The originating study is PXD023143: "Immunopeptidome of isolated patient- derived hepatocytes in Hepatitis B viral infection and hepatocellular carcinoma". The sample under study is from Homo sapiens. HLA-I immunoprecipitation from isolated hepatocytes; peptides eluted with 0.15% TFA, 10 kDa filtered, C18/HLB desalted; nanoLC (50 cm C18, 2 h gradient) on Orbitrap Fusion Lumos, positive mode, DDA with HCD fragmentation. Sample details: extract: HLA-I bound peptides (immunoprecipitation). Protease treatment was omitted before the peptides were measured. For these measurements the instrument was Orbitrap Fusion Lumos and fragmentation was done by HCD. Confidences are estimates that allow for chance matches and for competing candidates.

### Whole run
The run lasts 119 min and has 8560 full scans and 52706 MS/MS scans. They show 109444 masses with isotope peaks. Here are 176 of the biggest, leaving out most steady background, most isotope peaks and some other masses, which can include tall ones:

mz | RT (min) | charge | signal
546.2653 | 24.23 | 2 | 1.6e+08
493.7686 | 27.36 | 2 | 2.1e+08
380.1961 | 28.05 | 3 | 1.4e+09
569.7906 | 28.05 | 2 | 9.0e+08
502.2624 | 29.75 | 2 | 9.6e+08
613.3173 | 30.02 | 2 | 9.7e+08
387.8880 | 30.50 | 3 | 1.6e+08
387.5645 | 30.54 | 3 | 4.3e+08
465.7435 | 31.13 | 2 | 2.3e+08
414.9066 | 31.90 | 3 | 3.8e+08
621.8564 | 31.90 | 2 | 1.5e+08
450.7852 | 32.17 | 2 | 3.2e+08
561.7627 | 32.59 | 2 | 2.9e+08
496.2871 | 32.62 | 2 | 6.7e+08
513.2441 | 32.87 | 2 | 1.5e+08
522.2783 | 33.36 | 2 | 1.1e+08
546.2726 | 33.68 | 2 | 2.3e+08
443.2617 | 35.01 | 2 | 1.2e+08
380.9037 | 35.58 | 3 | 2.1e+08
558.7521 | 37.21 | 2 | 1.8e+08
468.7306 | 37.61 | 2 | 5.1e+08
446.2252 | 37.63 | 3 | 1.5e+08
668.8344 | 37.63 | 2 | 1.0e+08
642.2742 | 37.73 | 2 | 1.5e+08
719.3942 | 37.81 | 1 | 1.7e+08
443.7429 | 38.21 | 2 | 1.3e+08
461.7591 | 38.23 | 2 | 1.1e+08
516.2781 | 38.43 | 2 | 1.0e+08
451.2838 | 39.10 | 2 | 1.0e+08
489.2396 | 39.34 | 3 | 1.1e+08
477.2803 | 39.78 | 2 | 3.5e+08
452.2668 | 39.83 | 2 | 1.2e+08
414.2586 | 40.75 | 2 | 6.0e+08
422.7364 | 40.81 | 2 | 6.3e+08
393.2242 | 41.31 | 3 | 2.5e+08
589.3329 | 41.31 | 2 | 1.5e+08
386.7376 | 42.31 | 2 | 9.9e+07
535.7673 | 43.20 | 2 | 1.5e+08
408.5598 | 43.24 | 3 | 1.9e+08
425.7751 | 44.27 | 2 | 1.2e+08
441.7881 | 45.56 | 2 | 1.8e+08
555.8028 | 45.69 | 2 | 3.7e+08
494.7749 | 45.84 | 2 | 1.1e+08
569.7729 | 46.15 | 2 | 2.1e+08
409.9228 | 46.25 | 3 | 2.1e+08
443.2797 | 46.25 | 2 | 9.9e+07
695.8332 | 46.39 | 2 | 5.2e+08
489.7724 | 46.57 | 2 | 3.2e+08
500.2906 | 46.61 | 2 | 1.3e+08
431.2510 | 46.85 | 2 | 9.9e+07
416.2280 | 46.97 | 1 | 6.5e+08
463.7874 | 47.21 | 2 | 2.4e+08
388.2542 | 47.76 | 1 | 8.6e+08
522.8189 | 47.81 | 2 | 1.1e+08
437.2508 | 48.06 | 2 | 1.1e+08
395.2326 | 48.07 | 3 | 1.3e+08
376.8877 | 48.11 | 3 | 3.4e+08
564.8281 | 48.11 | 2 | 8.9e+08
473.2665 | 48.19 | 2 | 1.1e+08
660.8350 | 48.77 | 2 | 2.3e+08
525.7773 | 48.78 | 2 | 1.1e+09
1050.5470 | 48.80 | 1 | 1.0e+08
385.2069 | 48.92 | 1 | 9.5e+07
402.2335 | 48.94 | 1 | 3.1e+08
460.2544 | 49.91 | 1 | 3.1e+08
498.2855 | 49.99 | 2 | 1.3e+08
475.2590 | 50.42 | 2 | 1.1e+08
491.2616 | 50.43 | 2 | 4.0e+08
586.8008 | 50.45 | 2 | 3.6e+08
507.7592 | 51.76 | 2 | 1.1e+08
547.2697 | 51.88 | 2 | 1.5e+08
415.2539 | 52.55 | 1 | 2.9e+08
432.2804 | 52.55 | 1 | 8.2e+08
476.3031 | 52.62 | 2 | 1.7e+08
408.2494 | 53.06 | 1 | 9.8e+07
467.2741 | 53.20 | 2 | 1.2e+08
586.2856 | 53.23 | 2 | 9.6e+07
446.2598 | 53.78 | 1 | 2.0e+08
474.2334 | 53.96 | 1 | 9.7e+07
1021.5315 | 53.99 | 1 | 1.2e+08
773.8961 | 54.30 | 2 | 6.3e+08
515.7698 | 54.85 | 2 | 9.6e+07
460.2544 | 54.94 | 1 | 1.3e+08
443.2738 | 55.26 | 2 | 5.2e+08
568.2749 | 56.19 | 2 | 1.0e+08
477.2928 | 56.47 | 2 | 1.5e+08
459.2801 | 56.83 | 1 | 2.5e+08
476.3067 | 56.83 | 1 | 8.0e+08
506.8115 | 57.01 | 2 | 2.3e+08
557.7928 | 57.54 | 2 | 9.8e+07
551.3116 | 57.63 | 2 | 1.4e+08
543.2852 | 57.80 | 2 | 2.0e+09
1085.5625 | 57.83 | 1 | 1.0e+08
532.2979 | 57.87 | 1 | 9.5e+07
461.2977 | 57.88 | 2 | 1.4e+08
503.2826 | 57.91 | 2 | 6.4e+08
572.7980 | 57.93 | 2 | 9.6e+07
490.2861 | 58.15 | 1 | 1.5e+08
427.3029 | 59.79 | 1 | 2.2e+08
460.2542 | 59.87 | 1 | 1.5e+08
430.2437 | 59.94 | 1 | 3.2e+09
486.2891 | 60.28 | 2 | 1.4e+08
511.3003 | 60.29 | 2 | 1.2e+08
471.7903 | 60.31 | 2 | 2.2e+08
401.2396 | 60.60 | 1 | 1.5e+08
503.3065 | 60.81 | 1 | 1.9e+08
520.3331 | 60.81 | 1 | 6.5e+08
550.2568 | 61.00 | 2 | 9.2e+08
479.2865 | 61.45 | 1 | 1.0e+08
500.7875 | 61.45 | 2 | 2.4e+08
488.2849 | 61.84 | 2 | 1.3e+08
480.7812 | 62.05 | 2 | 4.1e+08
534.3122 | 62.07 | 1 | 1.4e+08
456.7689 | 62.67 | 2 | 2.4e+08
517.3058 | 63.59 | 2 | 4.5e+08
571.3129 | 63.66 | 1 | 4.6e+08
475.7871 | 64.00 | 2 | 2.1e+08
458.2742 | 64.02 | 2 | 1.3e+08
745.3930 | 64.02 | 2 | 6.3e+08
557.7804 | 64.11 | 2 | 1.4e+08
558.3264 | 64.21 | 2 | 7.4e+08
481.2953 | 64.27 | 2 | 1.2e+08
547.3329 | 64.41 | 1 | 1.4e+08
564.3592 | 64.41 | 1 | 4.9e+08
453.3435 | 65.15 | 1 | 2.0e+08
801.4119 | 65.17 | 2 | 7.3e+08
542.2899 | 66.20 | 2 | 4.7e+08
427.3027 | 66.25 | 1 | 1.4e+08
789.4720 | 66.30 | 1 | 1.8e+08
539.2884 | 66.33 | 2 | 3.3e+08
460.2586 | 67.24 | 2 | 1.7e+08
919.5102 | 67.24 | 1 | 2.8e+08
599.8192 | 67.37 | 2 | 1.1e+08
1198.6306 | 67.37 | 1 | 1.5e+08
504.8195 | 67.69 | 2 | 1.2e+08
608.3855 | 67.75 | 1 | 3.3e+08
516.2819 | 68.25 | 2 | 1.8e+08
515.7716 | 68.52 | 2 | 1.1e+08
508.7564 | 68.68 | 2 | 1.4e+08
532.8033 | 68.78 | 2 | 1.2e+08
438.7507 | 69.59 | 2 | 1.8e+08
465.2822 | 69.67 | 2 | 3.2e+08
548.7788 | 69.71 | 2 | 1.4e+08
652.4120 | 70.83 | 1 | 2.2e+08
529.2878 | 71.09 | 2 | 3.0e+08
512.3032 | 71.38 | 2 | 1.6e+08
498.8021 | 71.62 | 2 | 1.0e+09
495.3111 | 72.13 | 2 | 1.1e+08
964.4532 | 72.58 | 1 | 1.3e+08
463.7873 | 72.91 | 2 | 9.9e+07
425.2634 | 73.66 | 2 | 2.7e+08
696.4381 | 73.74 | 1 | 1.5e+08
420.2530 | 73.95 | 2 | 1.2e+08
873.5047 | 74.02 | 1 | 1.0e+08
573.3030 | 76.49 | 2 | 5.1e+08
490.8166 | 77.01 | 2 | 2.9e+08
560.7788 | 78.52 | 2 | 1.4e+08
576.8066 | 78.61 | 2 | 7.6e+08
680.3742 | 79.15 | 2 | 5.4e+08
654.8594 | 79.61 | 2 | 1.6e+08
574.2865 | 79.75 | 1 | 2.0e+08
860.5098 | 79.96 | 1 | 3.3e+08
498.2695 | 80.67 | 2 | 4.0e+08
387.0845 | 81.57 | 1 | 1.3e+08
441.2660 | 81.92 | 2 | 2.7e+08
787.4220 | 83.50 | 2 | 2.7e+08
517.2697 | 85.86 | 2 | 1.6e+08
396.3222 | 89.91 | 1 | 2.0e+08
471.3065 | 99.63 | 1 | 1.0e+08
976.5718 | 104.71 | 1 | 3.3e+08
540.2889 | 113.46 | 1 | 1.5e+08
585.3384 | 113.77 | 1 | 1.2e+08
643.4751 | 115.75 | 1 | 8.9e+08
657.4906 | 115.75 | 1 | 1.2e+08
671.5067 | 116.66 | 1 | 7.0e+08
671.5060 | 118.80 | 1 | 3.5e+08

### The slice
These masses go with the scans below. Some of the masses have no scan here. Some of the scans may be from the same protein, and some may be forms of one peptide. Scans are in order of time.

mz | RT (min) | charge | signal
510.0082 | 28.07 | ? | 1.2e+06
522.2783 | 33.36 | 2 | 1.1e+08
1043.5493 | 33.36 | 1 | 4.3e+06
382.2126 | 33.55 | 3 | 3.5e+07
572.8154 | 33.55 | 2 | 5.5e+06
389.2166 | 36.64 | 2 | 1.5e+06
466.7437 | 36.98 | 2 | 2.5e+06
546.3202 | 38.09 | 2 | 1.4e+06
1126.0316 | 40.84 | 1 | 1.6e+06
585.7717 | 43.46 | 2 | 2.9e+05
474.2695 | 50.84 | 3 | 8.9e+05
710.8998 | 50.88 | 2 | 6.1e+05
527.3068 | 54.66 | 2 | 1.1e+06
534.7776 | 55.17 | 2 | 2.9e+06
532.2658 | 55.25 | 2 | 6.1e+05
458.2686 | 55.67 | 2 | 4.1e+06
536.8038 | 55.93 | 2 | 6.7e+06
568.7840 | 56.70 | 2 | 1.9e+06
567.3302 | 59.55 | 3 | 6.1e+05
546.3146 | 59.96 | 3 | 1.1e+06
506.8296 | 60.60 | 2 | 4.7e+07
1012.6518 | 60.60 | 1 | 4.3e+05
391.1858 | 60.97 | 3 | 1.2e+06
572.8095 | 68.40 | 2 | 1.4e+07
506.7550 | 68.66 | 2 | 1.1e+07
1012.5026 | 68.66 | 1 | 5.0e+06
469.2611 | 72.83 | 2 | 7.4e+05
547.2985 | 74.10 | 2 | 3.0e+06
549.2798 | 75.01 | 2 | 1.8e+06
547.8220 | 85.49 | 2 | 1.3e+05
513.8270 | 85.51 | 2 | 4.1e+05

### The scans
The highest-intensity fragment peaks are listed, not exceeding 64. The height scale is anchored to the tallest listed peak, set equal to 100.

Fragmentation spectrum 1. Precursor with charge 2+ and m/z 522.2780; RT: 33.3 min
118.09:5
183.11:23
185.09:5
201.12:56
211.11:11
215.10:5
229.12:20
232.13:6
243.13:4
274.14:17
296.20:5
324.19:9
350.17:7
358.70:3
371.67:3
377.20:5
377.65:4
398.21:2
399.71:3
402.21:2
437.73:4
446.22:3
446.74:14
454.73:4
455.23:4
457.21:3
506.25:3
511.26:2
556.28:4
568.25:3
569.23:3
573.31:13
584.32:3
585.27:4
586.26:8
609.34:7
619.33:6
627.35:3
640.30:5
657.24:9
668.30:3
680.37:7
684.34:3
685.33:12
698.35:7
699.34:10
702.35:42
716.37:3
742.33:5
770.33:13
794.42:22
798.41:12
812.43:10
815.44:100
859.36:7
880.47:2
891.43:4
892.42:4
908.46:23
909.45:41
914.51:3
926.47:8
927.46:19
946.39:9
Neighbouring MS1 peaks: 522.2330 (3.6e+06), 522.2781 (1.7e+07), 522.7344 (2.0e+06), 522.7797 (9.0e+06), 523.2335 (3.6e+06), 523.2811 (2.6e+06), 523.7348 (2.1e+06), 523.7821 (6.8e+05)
Fragment annotation: 815.44 -> y(7), 201.12 -> a(2), 702.35 -> y(6), 909.45 -> b(8)-NH3, 908.46 -> b(8)-H2O, 794.42 -> b(7)-H2O, 229.12 -> b(2), 573.31 -> y(5), 685.33 -> y(6)-NH3, 798.41 -> y(7)-NH3, 211.11 -> b(2)-H2O, 812.43 -> b(7), 324.19 -> b(3)-H2O, 926.47 -> b(8), 609.34 -> b(5)-H2O, 680.37 -> b(6)-H2O, 232.13 -> y(2), 118.09 -> y(1), 215.10 -> y(2)-NH3, 556.28 -> y(5)-NH3, 243.13 -> int IE, 455.23 -> b(8)-NH3++, 454.73 -> b(8)-H2O++, 399.71 -> y(7)-NH3++, 914.51 -> y(8), 627.35 -> b(5), 684.34 -> y(6)-H2O, 398.21 -> b(7)-NH3++
Call: EVIERANNV 99%

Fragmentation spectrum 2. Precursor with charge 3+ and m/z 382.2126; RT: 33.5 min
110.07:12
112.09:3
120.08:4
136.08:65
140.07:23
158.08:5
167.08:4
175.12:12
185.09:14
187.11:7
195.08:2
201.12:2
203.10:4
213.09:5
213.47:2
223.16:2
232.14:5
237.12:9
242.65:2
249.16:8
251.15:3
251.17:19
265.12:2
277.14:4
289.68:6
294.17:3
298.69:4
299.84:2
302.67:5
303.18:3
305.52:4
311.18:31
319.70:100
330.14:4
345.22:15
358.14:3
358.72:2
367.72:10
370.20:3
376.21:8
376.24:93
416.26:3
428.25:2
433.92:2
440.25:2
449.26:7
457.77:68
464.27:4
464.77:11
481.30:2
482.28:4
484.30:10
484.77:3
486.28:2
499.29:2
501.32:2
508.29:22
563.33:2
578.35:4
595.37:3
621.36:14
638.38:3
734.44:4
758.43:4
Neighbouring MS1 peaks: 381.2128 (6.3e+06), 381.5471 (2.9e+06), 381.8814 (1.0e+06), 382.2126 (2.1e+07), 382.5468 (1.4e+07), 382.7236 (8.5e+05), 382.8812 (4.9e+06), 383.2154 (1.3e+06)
Fragment annotation: 319.70 -> y(5)++, 376.24 -> y(6)++, 457.77 -> y(7)++, 136.08 -> imm. Y, 311.18 -> y(5)-NH3++, 508.29 -> y(8)++, 251.17 -> y(4)++, 345.22 -> y(3), 621.36 -> y(5)-NH3, 110.07 -> imm. H, 175.12 -> y(1), 367.72 -> y(6)-NH3++, 484.30 -> y(4)-NH3, 237.12 -> int TY-CO, 376.21 -> parent-H2O+++, 449.26 -> y(7)-NH3++, 213.09 -> b(2)-H2O, 232.14 -> y(2), 203.10 -> a(2), 305.52 -> y(7)+++, 734.44 -> y(6)-NH3, 112.09 -> imm. R-NH3, 251.15 -> int LH, 638.38 -> y(5), 294.17 -> int HR, 499.29 -> y(8)-H2O++, 265.12 -> int TY, 242.65 -> y(4)-NH3++, 501.32 -> y(4), 223.16 -> int LH-CO
Call: ETYLHRIGR 99%

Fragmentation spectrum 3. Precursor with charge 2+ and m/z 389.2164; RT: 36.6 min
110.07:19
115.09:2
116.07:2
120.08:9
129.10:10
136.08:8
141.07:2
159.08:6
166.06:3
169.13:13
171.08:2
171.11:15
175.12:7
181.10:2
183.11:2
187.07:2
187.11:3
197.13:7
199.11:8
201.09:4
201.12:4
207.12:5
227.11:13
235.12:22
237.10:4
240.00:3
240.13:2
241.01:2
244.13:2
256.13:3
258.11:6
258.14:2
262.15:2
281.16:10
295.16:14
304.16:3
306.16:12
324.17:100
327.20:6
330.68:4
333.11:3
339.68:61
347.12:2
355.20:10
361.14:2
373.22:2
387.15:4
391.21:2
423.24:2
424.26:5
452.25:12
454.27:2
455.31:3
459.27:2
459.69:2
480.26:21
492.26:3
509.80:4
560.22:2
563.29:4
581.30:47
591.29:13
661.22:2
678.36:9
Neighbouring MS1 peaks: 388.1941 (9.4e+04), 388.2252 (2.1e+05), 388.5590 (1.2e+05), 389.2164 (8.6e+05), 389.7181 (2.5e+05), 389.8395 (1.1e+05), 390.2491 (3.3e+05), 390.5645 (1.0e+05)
Fragment annotation: 324.17 -> y(3), 339.68 -> y(7)++, 581.30 -> y(6), 235.12 -> int PH, 480.26 -> y(5), 110.07 -> imm. H, 171.11 -> int PT-CO, 227.11 -> y(2), 169.13 -> a(2), 306.16 -> y(3)-H2O, 452.25 -> int PTGVP, 355.20 -> b(4), 678.36 -> y(7), 199.11 -> int PT, 197.13 -> b(2), 327.20 -> a(4), 159.08 -> int TG, 207.12 -> int PH-CO, 330.68 -> y(7)-H2O++, 563.29 -> y(6)-H2O, 256.13 -> int PTG, 391.21 -> int GVPH, 423.24 -> y(4), 141.07 -> int TG-H2O, 258.14 -> int TGV, 240.13 -> int TGV-H2O, 454.27 -> b(5), 181.10 -> int PT-H2O
Call: VPTGVPHA 99%

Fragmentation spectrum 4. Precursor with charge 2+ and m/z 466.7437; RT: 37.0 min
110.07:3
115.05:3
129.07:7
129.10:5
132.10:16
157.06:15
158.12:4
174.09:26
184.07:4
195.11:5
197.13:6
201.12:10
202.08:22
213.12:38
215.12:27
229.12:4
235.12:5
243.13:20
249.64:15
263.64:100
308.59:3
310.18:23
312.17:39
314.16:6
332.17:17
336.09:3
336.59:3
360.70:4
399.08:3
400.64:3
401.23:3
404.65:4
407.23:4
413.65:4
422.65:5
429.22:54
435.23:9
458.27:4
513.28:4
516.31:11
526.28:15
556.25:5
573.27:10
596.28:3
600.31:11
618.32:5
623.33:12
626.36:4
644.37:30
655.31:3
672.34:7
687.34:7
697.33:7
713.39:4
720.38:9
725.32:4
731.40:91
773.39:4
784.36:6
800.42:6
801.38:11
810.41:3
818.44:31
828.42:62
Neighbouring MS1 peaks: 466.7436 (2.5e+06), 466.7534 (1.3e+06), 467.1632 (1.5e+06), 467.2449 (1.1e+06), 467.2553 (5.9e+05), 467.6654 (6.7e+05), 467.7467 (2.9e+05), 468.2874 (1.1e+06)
Fragment annotation: 731.40 -> y(6), 818.44 -> y(7), 644.37 -> y(5), 174.09 -> a(2), 202.08 -> b(2), 243.13 -> y(2)-H2O, 132.10 -> y(1), 801.38 -> b(7), 516.31 -> y(4), 573.27 -> b(5), 672.34 -> b(6), 784.36 -> b(7)-NH3, 800.42 -> y(7)-H2O, 556.25 -> b(5)-NH3, 713.39 -> y(6)-H2O, 513.28 -> int QRVE, 626.36 -> y(5)-H2O, 773.39 -> a(7), 184.07 -> b(2)-H2O, 655.31 -> b(6)-NH3
Call: NSSQRVEL 99%

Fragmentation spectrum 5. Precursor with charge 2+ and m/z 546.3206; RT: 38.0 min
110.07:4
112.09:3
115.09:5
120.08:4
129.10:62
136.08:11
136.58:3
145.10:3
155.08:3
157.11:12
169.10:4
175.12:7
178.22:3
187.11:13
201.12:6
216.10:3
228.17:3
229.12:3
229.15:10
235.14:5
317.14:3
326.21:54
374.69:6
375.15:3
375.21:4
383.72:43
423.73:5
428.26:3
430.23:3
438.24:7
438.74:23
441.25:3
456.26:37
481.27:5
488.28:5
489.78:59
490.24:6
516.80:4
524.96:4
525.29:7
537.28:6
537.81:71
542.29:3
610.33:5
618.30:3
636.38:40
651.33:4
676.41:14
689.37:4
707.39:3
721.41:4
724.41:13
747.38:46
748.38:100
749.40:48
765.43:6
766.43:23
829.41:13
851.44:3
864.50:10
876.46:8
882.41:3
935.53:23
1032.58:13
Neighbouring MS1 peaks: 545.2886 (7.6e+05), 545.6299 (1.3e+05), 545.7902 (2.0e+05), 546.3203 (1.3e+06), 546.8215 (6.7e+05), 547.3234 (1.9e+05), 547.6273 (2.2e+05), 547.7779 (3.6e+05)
Fragment annotation: 537.81 -> parent-NH3++, 326.21 -> y(3), 749.40 -> b(7)-NH3, 383.72 -> b(7)++, 636.38 -> y(6), 456.26 -> b(4), 766.43 -> b(7), 935.53 -> y(9), 864.50 -> y(8), 229.15 -> y(2), 765.43 -> y(7), 201.12 -> int VE-CO, 423.73 -> b(8)-NH3++, 610.33 -> b(6), 375.21 -> b(7)-NH3++, 112.09 -> imm. R-NH3, 155.08 -> int PG, 229.12 -> int VE, 428.26 -> a(4)
Call: RAVEPGRPPL 99%

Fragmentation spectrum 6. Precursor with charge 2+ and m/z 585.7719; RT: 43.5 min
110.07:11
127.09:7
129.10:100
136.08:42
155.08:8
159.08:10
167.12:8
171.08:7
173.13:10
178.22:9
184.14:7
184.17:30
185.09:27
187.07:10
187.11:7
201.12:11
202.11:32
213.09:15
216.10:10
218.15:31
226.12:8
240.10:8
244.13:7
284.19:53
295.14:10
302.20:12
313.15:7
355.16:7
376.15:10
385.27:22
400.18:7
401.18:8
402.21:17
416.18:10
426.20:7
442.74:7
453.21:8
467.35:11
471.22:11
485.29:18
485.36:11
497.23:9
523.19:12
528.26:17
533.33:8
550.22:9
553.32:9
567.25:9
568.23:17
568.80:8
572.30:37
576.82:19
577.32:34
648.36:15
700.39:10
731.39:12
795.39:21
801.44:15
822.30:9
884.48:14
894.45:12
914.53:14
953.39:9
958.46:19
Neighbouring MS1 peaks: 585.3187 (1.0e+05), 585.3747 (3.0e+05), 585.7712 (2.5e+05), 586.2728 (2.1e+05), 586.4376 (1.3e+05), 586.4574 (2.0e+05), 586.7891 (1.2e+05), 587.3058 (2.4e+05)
Fragment annotation: 136.08 -> imm. Y, 218.15 -> y(2), 185.09 -> a(2), 795.39 -> y(7), 958.46 -> y(8), 528.26 -> y(9)++, 213.09 -> b(2), 648.36 -> y(6), 731.39 -> y(7)-CH4SO, 523.19 -> b(4), 894.45 -> y(8)-CH4SO, 201.12 -> y(2)-NH3, 471.22 -> y(8)-NH3++, 376.15 -> b(3), 822.30 -> b(7)-H2O, 953.39 -> b(8), 533.33 -> y(5)
Call: DPYM[Oxidation]DTTLKA 99%

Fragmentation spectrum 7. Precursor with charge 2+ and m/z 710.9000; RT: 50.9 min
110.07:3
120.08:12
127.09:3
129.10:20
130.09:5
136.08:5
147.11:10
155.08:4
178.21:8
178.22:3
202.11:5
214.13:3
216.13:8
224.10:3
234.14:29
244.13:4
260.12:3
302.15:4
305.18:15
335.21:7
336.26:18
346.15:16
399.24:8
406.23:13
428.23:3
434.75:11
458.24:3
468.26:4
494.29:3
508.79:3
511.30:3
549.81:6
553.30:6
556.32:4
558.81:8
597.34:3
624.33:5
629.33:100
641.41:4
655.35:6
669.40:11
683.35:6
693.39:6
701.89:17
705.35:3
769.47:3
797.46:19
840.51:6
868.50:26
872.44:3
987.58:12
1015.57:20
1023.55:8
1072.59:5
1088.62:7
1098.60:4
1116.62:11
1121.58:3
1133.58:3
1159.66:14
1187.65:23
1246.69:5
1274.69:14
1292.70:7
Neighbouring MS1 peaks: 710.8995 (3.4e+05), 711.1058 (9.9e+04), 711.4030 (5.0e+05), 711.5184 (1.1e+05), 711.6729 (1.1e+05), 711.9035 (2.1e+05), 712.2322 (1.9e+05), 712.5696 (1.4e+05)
Fragment annotation: 629.33 -> b(13)-NH3++, 234.14 -> y(2), 868.50 -> b(9), 1187.65 -> b(12), 1015.57 -> b(10), 129.10 -> y(1)-H2O, 797.46 -> b(8), 701.89 -> parent-H2O++, 305.18 -> y(3), 1159.66 -> a(12), 1274.69 -> b(13), 406.23 -> y(4), 120.08 -> imm. F, 987.58 -> a(10), 669.40 -> b(7), 1116.62 -> b(11), 434.75 -> b(9)++, 147.11 -> y(1), 558.81 -> b(11)++, 1023.55 -> y(10), 216.13 -> y(2)-H2O, 399.24 -> b(8)++, 1088.62 -> a(11), 335.21 -> b(7)++, 840.51 -> a(9), 553.30 -> y(5), 549.81 -> b(11)-H2O++, 624.33 -> y(6), 1246.69 -> a(13), 130.09 -> y(1)-NH3, 641.41 -> a(7), 1098.60 -> b(11)-H2O, 556.32 -> b(6), 214.13 -> b(2), 260.12 -> int TAS, 769.47 -> a(8)
Call: GRAITGIQAFTASK 99%

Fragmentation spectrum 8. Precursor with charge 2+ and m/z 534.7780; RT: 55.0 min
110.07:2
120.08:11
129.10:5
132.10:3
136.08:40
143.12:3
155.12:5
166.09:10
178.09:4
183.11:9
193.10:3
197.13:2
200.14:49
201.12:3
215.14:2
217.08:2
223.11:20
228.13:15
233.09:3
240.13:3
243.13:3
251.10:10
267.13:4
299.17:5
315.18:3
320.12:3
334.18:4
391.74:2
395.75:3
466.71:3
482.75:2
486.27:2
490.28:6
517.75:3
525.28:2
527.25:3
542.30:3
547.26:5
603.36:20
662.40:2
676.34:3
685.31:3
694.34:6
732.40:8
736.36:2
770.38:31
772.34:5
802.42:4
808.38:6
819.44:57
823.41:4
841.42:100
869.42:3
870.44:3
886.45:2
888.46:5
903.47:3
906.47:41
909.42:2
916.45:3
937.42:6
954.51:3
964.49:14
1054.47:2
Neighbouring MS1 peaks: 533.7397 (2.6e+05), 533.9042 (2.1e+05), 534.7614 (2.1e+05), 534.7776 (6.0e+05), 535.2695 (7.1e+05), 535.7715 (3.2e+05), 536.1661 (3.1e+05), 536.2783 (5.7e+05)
Fragment annotation: 841.42 -> y(7), 200.14 -> a(2), 136.08 -> imm. Y, 770.38 -> y(6), 228.13 -> b(2), 120.08 -> imm. F, 166.09 -> y(1), 299.17 -> b(3), 267.13 -> y(2), 823.41 -> y(7)-H2O, 802.42 -> b(7), 542.30 -> b(5), 903.47 -> b(8), 954.51 -> y(8), 315.18 -> int ASR, 527.25 -> y(4), 886.45 -> b(8)-NH3, 525.28 -> b(5)-NH3
Call: NLASRPYTF 99%

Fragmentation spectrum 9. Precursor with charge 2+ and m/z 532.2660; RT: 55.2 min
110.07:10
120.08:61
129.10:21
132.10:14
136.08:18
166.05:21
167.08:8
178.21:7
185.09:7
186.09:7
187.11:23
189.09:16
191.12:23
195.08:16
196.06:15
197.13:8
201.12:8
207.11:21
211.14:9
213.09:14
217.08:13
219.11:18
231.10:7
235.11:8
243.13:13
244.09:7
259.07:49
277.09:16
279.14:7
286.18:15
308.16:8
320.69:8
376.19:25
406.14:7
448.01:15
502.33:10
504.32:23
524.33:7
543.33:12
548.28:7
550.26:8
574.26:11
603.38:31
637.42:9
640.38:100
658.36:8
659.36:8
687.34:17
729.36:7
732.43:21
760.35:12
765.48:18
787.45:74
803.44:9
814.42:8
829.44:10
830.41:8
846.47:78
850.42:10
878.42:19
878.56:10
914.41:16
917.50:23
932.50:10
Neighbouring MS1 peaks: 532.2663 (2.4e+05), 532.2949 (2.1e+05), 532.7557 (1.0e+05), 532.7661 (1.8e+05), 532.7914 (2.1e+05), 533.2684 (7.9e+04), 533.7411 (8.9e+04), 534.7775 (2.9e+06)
Fragment annotation: 640.38 -> y(6), 787.45 -> y(7), 120.08 -> imm. F, 259.07 -> b(2)-H2O, 277.09 -> b(2), 914.41 -> b(8)-H2O, 286.18 -> y(3), 213.09 -> b(2)-CH4SO, 132.10 -> y(1), 760.35 -> b(6)-H2O, 543.33 -> y(5), 320.69 -> y(6)++, 406.14 -> b(3)-H2O
Call: EM[Oxidation]FPRTPGI 95%

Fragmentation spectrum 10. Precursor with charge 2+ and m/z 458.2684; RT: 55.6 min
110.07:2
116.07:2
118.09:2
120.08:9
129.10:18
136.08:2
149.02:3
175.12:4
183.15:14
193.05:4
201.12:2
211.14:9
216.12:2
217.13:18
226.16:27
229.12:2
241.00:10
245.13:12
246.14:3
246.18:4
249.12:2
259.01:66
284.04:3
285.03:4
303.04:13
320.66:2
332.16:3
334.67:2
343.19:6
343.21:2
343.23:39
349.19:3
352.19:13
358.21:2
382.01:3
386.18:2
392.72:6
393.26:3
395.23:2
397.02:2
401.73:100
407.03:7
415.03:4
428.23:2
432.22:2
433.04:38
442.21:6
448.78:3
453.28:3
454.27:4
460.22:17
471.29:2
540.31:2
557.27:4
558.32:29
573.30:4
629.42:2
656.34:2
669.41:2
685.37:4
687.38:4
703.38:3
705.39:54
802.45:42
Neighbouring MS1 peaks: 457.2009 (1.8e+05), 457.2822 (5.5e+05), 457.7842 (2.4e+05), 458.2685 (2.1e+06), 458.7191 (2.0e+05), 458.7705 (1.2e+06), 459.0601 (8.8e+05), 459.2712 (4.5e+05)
Fragment annotation: 401.73 -> y(7)++, 705.39 -> y(6), 802.45 -> y(7), 343.23 -> y(3), 558.32 -> y(5), 226.16 -> int PK, 217.13 -> int PF-CO, 460.22 -> int PFSQ, 183.15 -> a(2), 245.13 -> int PF, 211.14 -> b(2), 120.08 -> imm. F, 392.72 -> y(7)-H2O++, 685.37 -> int PFSQPK, 557.27 -> int PFSQP, 454.27 -> y(4)-NH3, 246.18 -> y(2), 573.30 -> b(5), 687.38 -> y(6)-H2O, 332.16 -> int PFS, 453.28 -> y(4)-H2O, 118.09 -> y(1), 471.29 -> y(4), 358.21 -> b(3), 540.31 -> y(5)-H2O
Call: LPFSQPKV 99%

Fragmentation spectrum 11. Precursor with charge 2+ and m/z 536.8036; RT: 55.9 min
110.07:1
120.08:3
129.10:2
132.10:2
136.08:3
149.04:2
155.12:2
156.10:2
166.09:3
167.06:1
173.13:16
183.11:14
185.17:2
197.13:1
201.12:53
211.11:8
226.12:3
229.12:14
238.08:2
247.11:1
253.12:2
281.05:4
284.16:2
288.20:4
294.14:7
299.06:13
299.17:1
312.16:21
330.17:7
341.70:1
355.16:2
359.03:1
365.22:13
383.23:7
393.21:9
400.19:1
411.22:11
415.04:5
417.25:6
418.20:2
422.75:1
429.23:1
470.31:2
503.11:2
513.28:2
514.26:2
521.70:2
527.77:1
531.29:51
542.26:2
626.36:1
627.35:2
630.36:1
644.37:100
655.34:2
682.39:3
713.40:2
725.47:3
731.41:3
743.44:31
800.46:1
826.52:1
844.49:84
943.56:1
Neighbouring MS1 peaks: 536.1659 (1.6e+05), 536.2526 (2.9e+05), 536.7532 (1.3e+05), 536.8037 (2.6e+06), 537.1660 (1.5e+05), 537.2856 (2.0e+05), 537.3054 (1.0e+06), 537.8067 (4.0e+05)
Fragment annotation: 644.37 -> y(5), 844.49 -> y(7), 201.12 -> a(2), 531.29 -> y(4), 743.44 -> y(6), 312.16 -> b(3)-H2O, 229.12 -> b(2), 411.22 -> b(4)-H2O, 211.11 -> b(2)-H2O, 330.17 -> b(3), 417.25 -> y(3), 288.20 -> y(2), 514.26 -> y(4)-NH3, 627.35 -> y(5)-NH3, 513.28 -> y(4)-H2O, 132.10 -> y(1), 429.23 -> b(4), 626.36 -> y(5)-H2O, 943.56 -> y(8), 400.19 -> int NER, 422.75 -> y(7)++
Call: EVTVINERL 99%

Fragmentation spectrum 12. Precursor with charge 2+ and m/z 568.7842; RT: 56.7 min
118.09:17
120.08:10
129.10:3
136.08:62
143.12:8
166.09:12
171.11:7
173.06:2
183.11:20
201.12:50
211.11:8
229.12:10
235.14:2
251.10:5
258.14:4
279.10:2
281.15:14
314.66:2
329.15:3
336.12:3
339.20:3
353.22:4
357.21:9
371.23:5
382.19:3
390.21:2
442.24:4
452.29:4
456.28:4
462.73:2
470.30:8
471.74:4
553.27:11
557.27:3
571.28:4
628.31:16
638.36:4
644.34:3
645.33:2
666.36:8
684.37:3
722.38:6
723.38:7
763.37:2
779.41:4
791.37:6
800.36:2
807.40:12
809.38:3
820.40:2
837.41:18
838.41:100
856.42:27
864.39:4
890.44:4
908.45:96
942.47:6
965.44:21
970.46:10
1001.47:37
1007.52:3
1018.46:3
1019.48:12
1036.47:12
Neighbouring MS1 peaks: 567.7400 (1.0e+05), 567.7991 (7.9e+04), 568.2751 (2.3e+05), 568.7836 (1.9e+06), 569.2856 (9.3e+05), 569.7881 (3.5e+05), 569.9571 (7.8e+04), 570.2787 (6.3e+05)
Fragment annotation: 838.41 -> b(8)-H2O, 908.45 -> y(8), 136.08 -> imm. Y, 201.12 -> a(2), 1001.47 -> b(9)-H2O, 856.42 -> b(8), 837.41 -> y(7), 118.09 -> y(1), 281.15 -> y(2), 1019.48 -> b(9), 553.27 -> b(5)-H2O, 229.12 -> b(2), 211.11 -> b(2)-H2O, 666.36 -> b(6)-H2O, 723.38 -> b(7)-H2O, 722.38 -> y(6), 251.10 -> int DY-CO, 442.24 -> int VADR, 571.28 -> b(5), 890.44 -> y(8)-H2O, 1007.52 -> y(9), 684.37 -> b(6), 336.12 -> int GDY, 279.10 -> int DY, 173.06 -> int GD
Call: EVADRIGDYV 99%
Apparently also in the isolation window: VATTRDYYF (2+, m/z 568.27): 166.09 -> y(1), 171.11 -> b(2), 329.15 -> y(2), 644.34 -> b(6), 807.40 -> b(7), 864.39 -> y(6), 965.44 -> y(7), 970.46 -> b(8), 1036.47 -> y(8)

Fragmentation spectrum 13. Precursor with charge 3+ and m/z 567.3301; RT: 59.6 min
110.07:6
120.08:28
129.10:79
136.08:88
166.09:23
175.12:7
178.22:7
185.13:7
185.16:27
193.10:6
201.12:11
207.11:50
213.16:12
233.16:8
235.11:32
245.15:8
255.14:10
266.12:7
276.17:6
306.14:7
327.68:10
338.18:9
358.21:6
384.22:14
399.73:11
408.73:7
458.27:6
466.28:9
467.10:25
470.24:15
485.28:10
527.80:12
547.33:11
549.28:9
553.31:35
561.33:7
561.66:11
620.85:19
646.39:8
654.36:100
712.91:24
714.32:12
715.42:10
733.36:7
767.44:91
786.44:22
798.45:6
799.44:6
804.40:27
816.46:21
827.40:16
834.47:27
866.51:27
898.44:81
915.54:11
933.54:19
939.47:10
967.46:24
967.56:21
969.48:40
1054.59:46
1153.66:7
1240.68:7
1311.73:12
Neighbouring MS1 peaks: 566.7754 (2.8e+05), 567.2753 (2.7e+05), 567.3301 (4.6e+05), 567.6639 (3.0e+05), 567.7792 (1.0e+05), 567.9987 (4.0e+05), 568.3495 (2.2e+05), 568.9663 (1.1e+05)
Fragment annotation: no assignments
Call: not identified
Some peaks fit a peptide that may have been co-isolated: YAAIRDNYF (2+, m/z 566.78): 166.09 -> y(1), 235.11 -> b(2), 306.14 -> b(3), 714.32 -> y(5), 804.40 -> b(7), 827.40 -> y(6), 898.44 -> y(7), 967.46 -> b(8), 969.48 -> y(8)

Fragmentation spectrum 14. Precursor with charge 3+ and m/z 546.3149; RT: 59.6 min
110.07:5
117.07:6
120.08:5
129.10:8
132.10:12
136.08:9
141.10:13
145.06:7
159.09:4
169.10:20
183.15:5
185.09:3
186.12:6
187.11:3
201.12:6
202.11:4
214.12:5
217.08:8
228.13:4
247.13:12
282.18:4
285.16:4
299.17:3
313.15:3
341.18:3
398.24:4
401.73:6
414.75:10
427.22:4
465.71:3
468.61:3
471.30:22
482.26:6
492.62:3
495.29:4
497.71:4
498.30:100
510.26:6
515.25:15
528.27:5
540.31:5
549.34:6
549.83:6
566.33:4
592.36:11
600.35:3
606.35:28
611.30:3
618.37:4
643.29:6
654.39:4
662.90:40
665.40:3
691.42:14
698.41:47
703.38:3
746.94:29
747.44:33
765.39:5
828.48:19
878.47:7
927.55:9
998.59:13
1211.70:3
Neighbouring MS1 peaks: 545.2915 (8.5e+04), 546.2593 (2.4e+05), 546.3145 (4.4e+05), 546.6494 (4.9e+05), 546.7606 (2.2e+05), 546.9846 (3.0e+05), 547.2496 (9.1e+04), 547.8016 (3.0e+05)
Fragment annotation: 498.30 -> y(14)+++, 698.41 -> y(13)++, 662.90 -> y(12)++, 747.44 -> y(14)++ isotope, 746.94 -> y(14)++, 606.35 -> y(11)++, 169.10 -> int PA, 828.48 -> y(7), 691.42 -> y(6), 141.10 -> int PA-CO, 998.59 -> y(9), 592.36 -> y(5), 414.75 -> y(7)++, 927.55 -> y(8), 145.06 -> b(2), 117.07 -> a(2), 549.34 -> y(10)++, 540.31 -> parent-H2O+++, 120.08 -> imm. F, 110.07 -> imm. H, 214.12 -> a(3), 398.24 -> int AINV, 495.29 -> int PAINV, 285.16 -> a(4), 228.13 -> int IN, 654.39 -> y(12)-NH3++, 566.33 -> int PAINVA, 282.18 -> int PAI, 185.09 -> int SP, 313.15 -> b(4), 1211.70 -> y(11), 299.17 -> int AIN
Call: GSPAINVAVHVFRKAA 99%

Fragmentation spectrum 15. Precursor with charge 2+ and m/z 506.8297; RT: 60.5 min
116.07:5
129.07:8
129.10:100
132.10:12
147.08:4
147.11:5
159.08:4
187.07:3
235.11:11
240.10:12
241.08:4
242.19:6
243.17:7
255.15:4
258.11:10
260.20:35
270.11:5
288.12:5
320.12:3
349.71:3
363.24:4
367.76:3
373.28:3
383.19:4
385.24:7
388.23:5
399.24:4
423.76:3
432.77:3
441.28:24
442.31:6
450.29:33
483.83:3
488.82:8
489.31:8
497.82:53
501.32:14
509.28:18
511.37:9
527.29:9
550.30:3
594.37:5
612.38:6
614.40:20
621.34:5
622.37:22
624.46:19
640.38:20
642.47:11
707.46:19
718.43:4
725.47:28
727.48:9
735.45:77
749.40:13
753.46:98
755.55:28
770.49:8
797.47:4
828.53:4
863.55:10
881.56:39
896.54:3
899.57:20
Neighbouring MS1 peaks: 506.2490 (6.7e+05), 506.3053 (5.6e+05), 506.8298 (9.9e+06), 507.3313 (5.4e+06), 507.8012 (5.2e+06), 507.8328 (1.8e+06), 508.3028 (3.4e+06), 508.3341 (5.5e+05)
Fragment annotation: 753.46 -> b(6), 735.45 -> b(6)-H2O, 497.82 -> parent-H2O++, 881.56 -> b(7), 260.20 -> y(2), 755.55 -> y(6), 725.47 -> a(6), 441.28 -> b(7)++, 622.37 -> b(5)-H2O, 640.38 -> b(5), 509.28 -> b(4)-H2O, 240.10 -> b(2)-H2O, 132.10 -> y(1), 642.47 -> y(5), 258.11 -> b(2), 863.55 -> b(7)-H2O, 527.29 -> b(4), 511.37 -> int RLLK, 243.17 -> y(2)-NH3, 242.19 -> y(2)-H2O, 612.38 -> a(5), 442.31 -> y(7)++, 255.15 -> b(4)-H2O++, 241.08 -> b(2)-NH3, 373.28 -> y(3), 432.77 -> b(7)-NH3++
Call: EQLRLLKI 99%
Apparently also in the isolation window: DATLLIVNR (2+, m/z 507.80): 187.07 -> b(2), 288.12 -> b(3), 388.23 -> y(3), 501.32 -> y(4), 614.40 -> y(5), 727.48 -> y(6), 828.53 -> y(7), 899.57 -> y(8)

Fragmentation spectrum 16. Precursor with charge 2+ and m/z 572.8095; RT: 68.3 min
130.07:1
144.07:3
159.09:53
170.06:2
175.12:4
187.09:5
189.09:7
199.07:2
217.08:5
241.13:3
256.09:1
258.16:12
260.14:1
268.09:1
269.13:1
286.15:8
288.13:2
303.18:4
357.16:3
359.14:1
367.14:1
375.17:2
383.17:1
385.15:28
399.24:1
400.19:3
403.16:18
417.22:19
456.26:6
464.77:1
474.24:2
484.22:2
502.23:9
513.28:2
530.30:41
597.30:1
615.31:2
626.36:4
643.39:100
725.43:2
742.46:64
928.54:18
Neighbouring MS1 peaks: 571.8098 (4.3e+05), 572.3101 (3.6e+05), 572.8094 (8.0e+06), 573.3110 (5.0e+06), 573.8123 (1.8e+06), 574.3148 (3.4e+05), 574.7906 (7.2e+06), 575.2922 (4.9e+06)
Fragment annotation: 643.39 -> y(5), 742.46 -> y(6), 159.09 -> imm. W, 530.30 -> y(4), 385.15 -> b(3)-H2O, 417.22 -> y(3), 928.54 -> y(7), 403.16 -> b(3), 502.23 -> b(4), 286.15 -> y(2)-NH3, 189.09 -> a(2), 456.26 -> y(7)-NH3++, 217.08 -> b(2), 175.12 -> y(1), 626.36 -> y(5)-NH3, 303.18 -> y(2), 400.19 -> y(3)-NH3, 288.13 -> int TW, 513.28 -> y(4)-NH3, 725.43 -> y(6)-NH3, 615.31 -> b(5), 484.22 -> b(4)-H2O, 199.07 -> b(2)-H2O, 375.17 -> a(3), 474.24 -> a(4), 399.24 -> int WVL, 597.30 -> b(5)-H2O, 464.77 -> y(7)++, 260.14 -> int TW-CO
Call: DTWVLLNQR 99%

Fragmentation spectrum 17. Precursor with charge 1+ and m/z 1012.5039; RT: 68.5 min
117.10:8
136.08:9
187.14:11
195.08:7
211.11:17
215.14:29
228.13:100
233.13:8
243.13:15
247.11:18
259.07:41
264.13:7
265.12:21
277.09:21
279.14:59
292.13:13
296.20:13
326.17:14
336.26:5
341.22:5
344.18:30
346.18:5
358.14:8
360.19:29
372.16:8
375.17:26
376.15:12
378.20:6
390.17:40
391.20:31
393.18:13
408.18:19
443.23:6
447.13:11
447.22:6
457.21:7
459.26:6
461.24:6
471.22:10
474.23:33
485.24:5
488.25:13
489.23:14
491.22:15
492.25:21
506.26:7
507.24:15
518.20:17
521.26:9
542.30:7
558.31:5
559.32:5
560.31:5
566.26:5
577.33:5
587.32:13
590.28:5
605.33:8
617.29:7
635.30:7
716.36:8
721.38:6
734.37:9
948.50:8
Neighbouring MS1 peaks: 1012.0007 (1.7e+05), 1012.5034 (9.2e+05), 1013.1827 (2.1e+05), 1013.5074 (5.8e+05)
Fragment annotation: 228.13 -> b(2), 279.14 -> y(2), 390.17 -> y(3)-H2O, 474.23 -> b(4)-H2O, 391.20 -> b(3), 344.18 -> y(3)-CH4SO, 360.19 -> int YTL-H2O, 215.14 -> y(2)-CH4SO, 375.17 -> int QYT-H2O, 492.25 -> b(4), 408.18 -> y(3), 507.24 -> int YTLE, 491.22 -> int TLEM[Oxidation], 587.32 -> b(5)-H2O, 393.18 -> int QYT, 136.08 -> imm. Y, 521.26 -> y(4), 734.37 -> b(6), 716.36 -> b(6)-H2O, 605.33 -> b(5), 948.50 -> parent-CH4SO, 506.26 -> int QYTL, 721.38 -> y(6)-CH4SO, 378.20 -> int YTL, 558.31 -> y(5)-CH4SO, 577.33 -> a(5)
Call: VQYTLEM[Oxidation]I 99%

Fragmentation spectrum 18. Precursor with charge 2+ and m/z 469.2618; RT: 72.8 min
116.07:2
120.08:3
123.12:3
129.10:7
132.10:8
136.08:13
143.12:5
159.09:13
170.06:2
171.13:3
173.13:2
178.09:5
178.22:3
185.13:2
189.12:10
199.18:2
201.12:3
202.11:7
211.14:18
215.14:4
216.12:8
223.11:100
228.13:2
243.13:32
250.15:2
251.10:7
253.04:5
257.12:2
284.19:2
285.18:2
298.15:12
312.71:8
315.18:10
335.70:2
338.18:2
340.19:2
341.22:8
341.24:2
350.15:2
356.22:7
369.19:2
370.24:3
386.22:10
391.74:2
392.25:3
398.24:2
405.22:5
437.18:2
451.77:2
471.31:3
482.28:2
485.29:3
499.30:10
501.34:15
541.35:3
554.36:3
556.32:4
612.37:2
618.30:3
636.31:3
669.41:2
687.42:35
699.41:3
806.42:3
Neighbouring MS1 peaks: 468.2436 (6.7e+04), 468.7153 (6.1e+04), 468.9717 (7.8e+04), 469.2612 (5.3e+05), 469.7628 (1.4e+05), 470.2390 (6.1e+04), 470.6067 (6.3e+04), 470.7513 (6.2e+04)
Fragment annotation: 223.11 -> a(2), 687.42 -> y(6), 501.34 -> y(5), 159.09 -> imm. W, 136.08 -> imm. Y, 315.18 -> int WK, 189.12 -> y(2), 386.22 -> int WKA, 499.30 -> int WKAL, 132.10 -> y(1), 251.10 -> b(2), 618.30 -> b(5)-H2O, 636.31 -> b(5), 370.24 -> int KALG, 806.42 -> b(7), 335.70 -> y(6)-NH3++, 437.18 -> b(3), 350.15 -> int YW, 185.13 -> int AL
Call: SYWKALGI 99%

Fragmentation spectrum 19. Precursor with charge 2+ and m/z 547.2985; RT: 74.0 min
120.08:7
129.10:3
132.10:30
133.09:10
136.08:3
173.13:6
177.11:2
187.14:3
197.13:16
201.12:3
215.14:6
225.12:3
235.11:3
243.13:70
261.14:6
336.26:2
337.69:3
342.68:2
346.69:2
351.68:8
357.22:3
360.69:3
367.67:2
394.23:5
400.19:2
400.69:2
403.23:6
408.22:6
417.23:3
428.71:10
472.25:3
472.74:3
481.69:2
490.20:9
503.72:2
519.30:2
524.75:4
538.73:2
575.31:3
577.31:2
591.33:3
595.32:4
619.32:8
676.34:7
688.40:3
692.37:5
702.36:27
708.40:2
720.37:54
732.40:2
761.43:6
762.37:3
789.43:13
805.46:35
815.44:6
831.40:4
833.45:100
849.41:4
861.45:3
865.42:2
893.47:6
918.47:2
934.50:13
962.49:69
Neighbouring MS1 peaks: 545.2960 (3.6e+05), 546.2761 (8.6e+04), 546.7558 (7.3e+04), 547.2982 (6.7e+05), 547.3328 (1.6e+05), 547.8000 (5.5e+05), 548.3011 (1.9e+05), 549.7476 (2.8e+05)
Fragment annotation: 833.45 -> b(7), 243.13 -> y(2)-H2O, 962.49 -> b(8), 720.37 -> b(6), 805.46 -> a(7), 132.10 -> y(1), 702.36 -> b(6)-H2O, 197.13 -> int TL-H2O, 934.50 -> a(8), 619.32 -> b(5), 351.68 -> b(6)-H2O++, 120.08 -> imm. F, 173.13 -> a(2), 215.14 -> int TL, 893.47 -> y(7), 408.22 -> b(7)-H2O++, 261.14 -> y(2), 815.44 -> b(7)-H2O, 692.37 -> a(6), 472.25 -> b(4), 360.69 -> b(6)++, 417.23 -> b(7)++, 201.12 -> b(2), 357.22 -> b(3), 187.14 -> int TL-CO, 472.74 -> b(8)-H2O++, 591.33 -> a(5)
Call: TVRDFTLEL 99%

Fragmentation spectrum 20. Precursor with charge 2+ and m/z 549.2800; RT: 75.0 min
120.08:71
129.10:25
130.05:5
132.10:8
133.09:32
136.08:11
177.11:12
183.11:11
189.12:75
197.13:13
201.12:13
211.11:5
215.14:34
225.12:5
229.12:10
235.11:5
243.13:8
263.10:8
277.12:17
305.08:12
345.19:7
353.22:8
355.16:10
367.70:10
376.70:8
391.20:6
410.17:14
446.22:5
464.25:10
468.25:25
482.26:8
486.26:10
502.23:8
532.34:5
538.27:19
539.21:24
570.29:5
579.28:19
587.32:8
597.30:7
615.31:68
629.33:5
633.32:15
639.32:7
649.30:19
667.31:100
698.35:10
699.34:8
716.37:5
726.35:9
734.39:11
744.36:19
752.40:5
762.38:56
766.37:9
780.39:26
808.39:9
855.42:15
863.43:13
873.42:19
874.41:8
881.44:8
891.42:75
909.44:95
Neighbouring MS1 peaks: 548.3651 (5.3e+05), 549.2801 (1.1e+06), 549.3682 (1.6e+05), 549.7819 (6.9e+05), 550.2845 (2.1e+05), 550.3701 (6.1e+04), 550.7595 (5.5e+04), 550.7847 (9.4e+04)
Fragment annotation: 909.44 -> b(7), 891.42 -> b(7)-H2O, 189.12 -> y(2), 120.08 -> imm. F, 615.31 -> b(5)-H2O, 762.38 -> b(6)-H2O, 215.14 -> a(2), 780.39 -> b(6), 468.25 -> b(4)-H2O, 539.21 -> int DFFE, 538.27 -> int KDFF, 277.12 -> int FE, 855.42 -> y(7), 633.32 -> b(5), 410.17 -> int DFF, 201.12 -> int EV-CO, 229.12 -> int EV, 486.26 -> b(4), 881.44 -> a(7), 263.10 -> int DF, 243.13 -> b(2), 353.22 -> b(3)-H2O, 391.20 -> int KDF, 225.12 -> b(2)-H2O, 211.11 -> int EV-H2O, 235.11 -> int DF-CO, 446.22 -> b(7)-H2O++, 752.40 -> a(6)
Call: EIKDFFEVA 99%

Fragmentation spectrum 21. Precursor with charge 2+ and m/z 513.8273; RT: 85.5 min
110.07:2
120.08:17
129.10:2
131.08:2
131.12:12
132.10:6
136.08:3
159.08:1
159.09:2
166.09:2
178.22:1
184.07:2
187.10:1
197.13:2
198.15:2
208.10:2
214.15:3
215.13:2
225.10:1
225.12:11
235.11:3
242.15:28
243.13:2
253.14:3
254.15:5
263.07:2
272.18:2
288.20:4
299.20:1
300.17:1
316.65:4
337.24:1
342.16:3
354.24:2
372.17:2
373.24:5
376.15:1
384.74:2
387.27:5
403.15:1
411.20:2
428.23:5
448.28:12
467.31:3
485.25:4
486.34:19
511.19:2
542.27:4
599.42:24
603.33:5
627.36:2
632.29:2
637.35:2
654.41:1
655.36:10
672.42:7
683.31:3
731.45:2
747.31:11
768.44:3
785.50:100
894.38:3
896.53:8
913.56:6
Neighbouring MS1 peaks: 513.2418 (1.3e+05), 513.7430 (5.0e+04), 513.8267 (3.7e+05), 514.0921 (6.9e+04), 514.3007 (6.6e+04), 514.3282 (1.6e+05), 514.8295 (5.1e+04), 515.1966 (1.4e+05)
Fragment annotation: 785.50 -> y(6), 242.15 -> b(2), 599.42 -> y(5), 486.34 -> y(4), 448.28 -> b(7)++, 225.12 -> b(2)-NH3, 896.53 -> y(7)-NH3, 913.56 -> y(7), 132.10 -> y(1), 428.23 -> b(3), 387.27 -> y(3), 288.20 -> y(2), 214.15 -> a(2), 159.09 -> imm. W, 384.74 -> y(6)-NH3++, 272.18 -> int WI-CO, 411.20 -> b(3)-NH3, 300.17 -> int WI
Call: IQWIVVRI 99%

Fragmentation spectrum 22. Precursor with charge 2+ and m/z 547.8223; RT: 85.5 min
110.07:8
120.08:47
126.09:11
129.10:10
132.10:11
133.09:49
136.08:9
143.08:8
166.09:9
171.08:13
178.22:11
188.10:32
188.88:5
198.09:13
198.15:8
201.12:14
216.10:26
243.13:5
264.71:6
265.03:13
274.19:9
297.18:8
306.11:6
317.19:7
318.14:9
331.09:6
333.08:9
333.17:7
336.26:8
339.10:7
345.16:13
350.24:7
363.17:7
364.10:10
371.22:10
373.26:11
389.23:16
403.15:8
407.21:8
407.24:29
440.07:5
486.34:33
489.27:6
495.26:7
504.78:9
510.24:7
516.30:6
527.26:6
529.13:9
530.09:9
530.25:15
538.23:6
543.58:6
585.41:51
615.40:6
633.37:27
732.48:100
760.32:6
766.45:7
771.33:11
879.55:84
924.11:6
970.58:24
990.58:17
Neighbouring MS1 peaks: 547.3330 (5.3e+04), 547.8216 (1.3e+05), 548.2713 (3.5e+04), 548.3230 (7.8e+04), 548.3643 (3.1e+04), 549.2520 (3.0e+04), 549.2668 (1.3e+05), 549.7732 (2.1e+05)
Fragment annotation: 732.48 -> y(6), 879.55 -> y(7), 585.41 -> y(5), 120.08 -> imm. F, 486.34 -> y(4), 188.10 -> a(2), 216.10 -> b(2), 345.16 -> b(3)-H2O, 198.09 -> b(2)-H2O, 373.26 -> y(3), 274.19 -> y(2), 495.26 -> int TFFV, 510.24 -> b(4), 363.17 -> b(3)
Call: NTFFVLVRV 99%

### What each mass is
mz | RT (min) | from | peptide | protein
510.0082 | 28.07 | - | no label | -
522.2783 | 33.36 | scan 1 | EVIERANNV | ALDH8A1
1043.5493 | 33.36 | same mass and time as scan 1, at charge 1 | EVIERANNV | ALDH8A1
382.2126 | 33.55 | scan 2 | ETYLHRIGR | DDX6 (or a close relative)
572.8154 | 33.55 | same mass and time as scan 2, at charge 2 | ETYLHRIGR | DDX6 (or a close relative)
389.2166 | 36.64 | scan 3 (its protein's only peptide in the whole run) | VPTGVPHA | CYP2C8 (rests on one peptide)
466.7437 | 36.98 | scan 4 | NSSQRVEL | DDX6
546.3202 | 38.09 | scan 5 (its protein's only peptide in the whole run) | RAVEPGRPPL | RNF187 (rests on one peptide)
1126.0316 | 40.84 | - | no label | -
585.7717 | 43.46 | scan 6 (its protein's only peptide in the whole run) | DPYM[Oxidation]DTTLKA | HPS3 (rests on one peptide)
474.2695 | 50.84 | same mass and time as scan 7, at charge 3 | GRAITGIQAFTASK | GCDH
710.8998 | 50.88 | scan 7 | GRAITGIQAFTASK | GCDH
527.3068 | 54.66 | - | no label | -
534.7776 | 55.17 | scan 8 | NLASRPYTF | CP
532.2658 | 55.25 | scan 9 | EM[Oxidation]FPRTPGI | CP
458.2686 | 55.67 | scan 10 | LPFSQPKV | TREX1
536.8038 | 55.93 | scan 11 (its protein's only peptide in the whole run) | EVTVINERL | ZFAND1 (rests on one peptide)
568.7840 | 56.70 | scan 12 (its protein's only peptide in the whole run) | EVADRIGDYV | HARS1 (or a close relative) (rests on one peptide)
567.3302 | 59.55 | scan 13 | no label | -
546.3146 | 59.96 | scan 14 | GSPAINVAVHVFRKAA | TTR
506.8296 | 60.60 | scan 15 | EQLRLLKI | GBP4
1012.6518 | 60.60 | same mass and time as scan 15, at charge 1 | EQLRLLKI | GBP4
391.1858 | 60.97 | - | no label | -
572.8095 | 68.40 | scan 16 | DTWVLLNQR | APOBEC3G
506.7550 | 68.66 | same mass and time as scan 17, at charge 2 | VQYTLEM[Oxidation]I | FNTA
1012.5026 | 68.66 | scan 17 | VQYTLEM[Oxidation]I | FNTA
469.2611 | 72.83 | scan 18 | SYWKALGI | TTR
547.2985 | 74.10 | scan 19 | TVRDFTLEL | GBP4 (or a close relative)
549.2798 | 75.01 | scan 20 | EIKDFFEVA | EXOC1
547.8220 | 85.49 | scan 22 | NTFFVLVRV | RAPGEF1
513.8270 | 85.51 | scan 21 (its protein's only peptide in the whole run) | IQWIVVRI | SLCO4A1 (rests on one peptide)

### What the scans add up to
- Scans 2 and 4: 2 peptides of Probable ATP-dependent RNA helicase DDX6 (DDX6, P26196). These scans cover residues 342-349 and 416-424 of its 483 residues. 1 of the peptides could also come from a close relative.
- Scans 8 and 9: 2 peptides of Ceruloplasmin (CP, P00450). These scans cover residues 111-119 and 1027-1035 of its 1065 residues.
- Scans 14 and 18: 2 peptides of Transthyretin (TTR, P02766). These scans cover residues 42-57 and 97-104 of its 147 residues.
- Scans 15 and 19: 2 peptides of Guanylate-binding protein 4 (GBP4, Q96PP9). These scans cover residues 194-202 and 603-610 of its 640 residues. 1 of the peptides could also come from a close relative.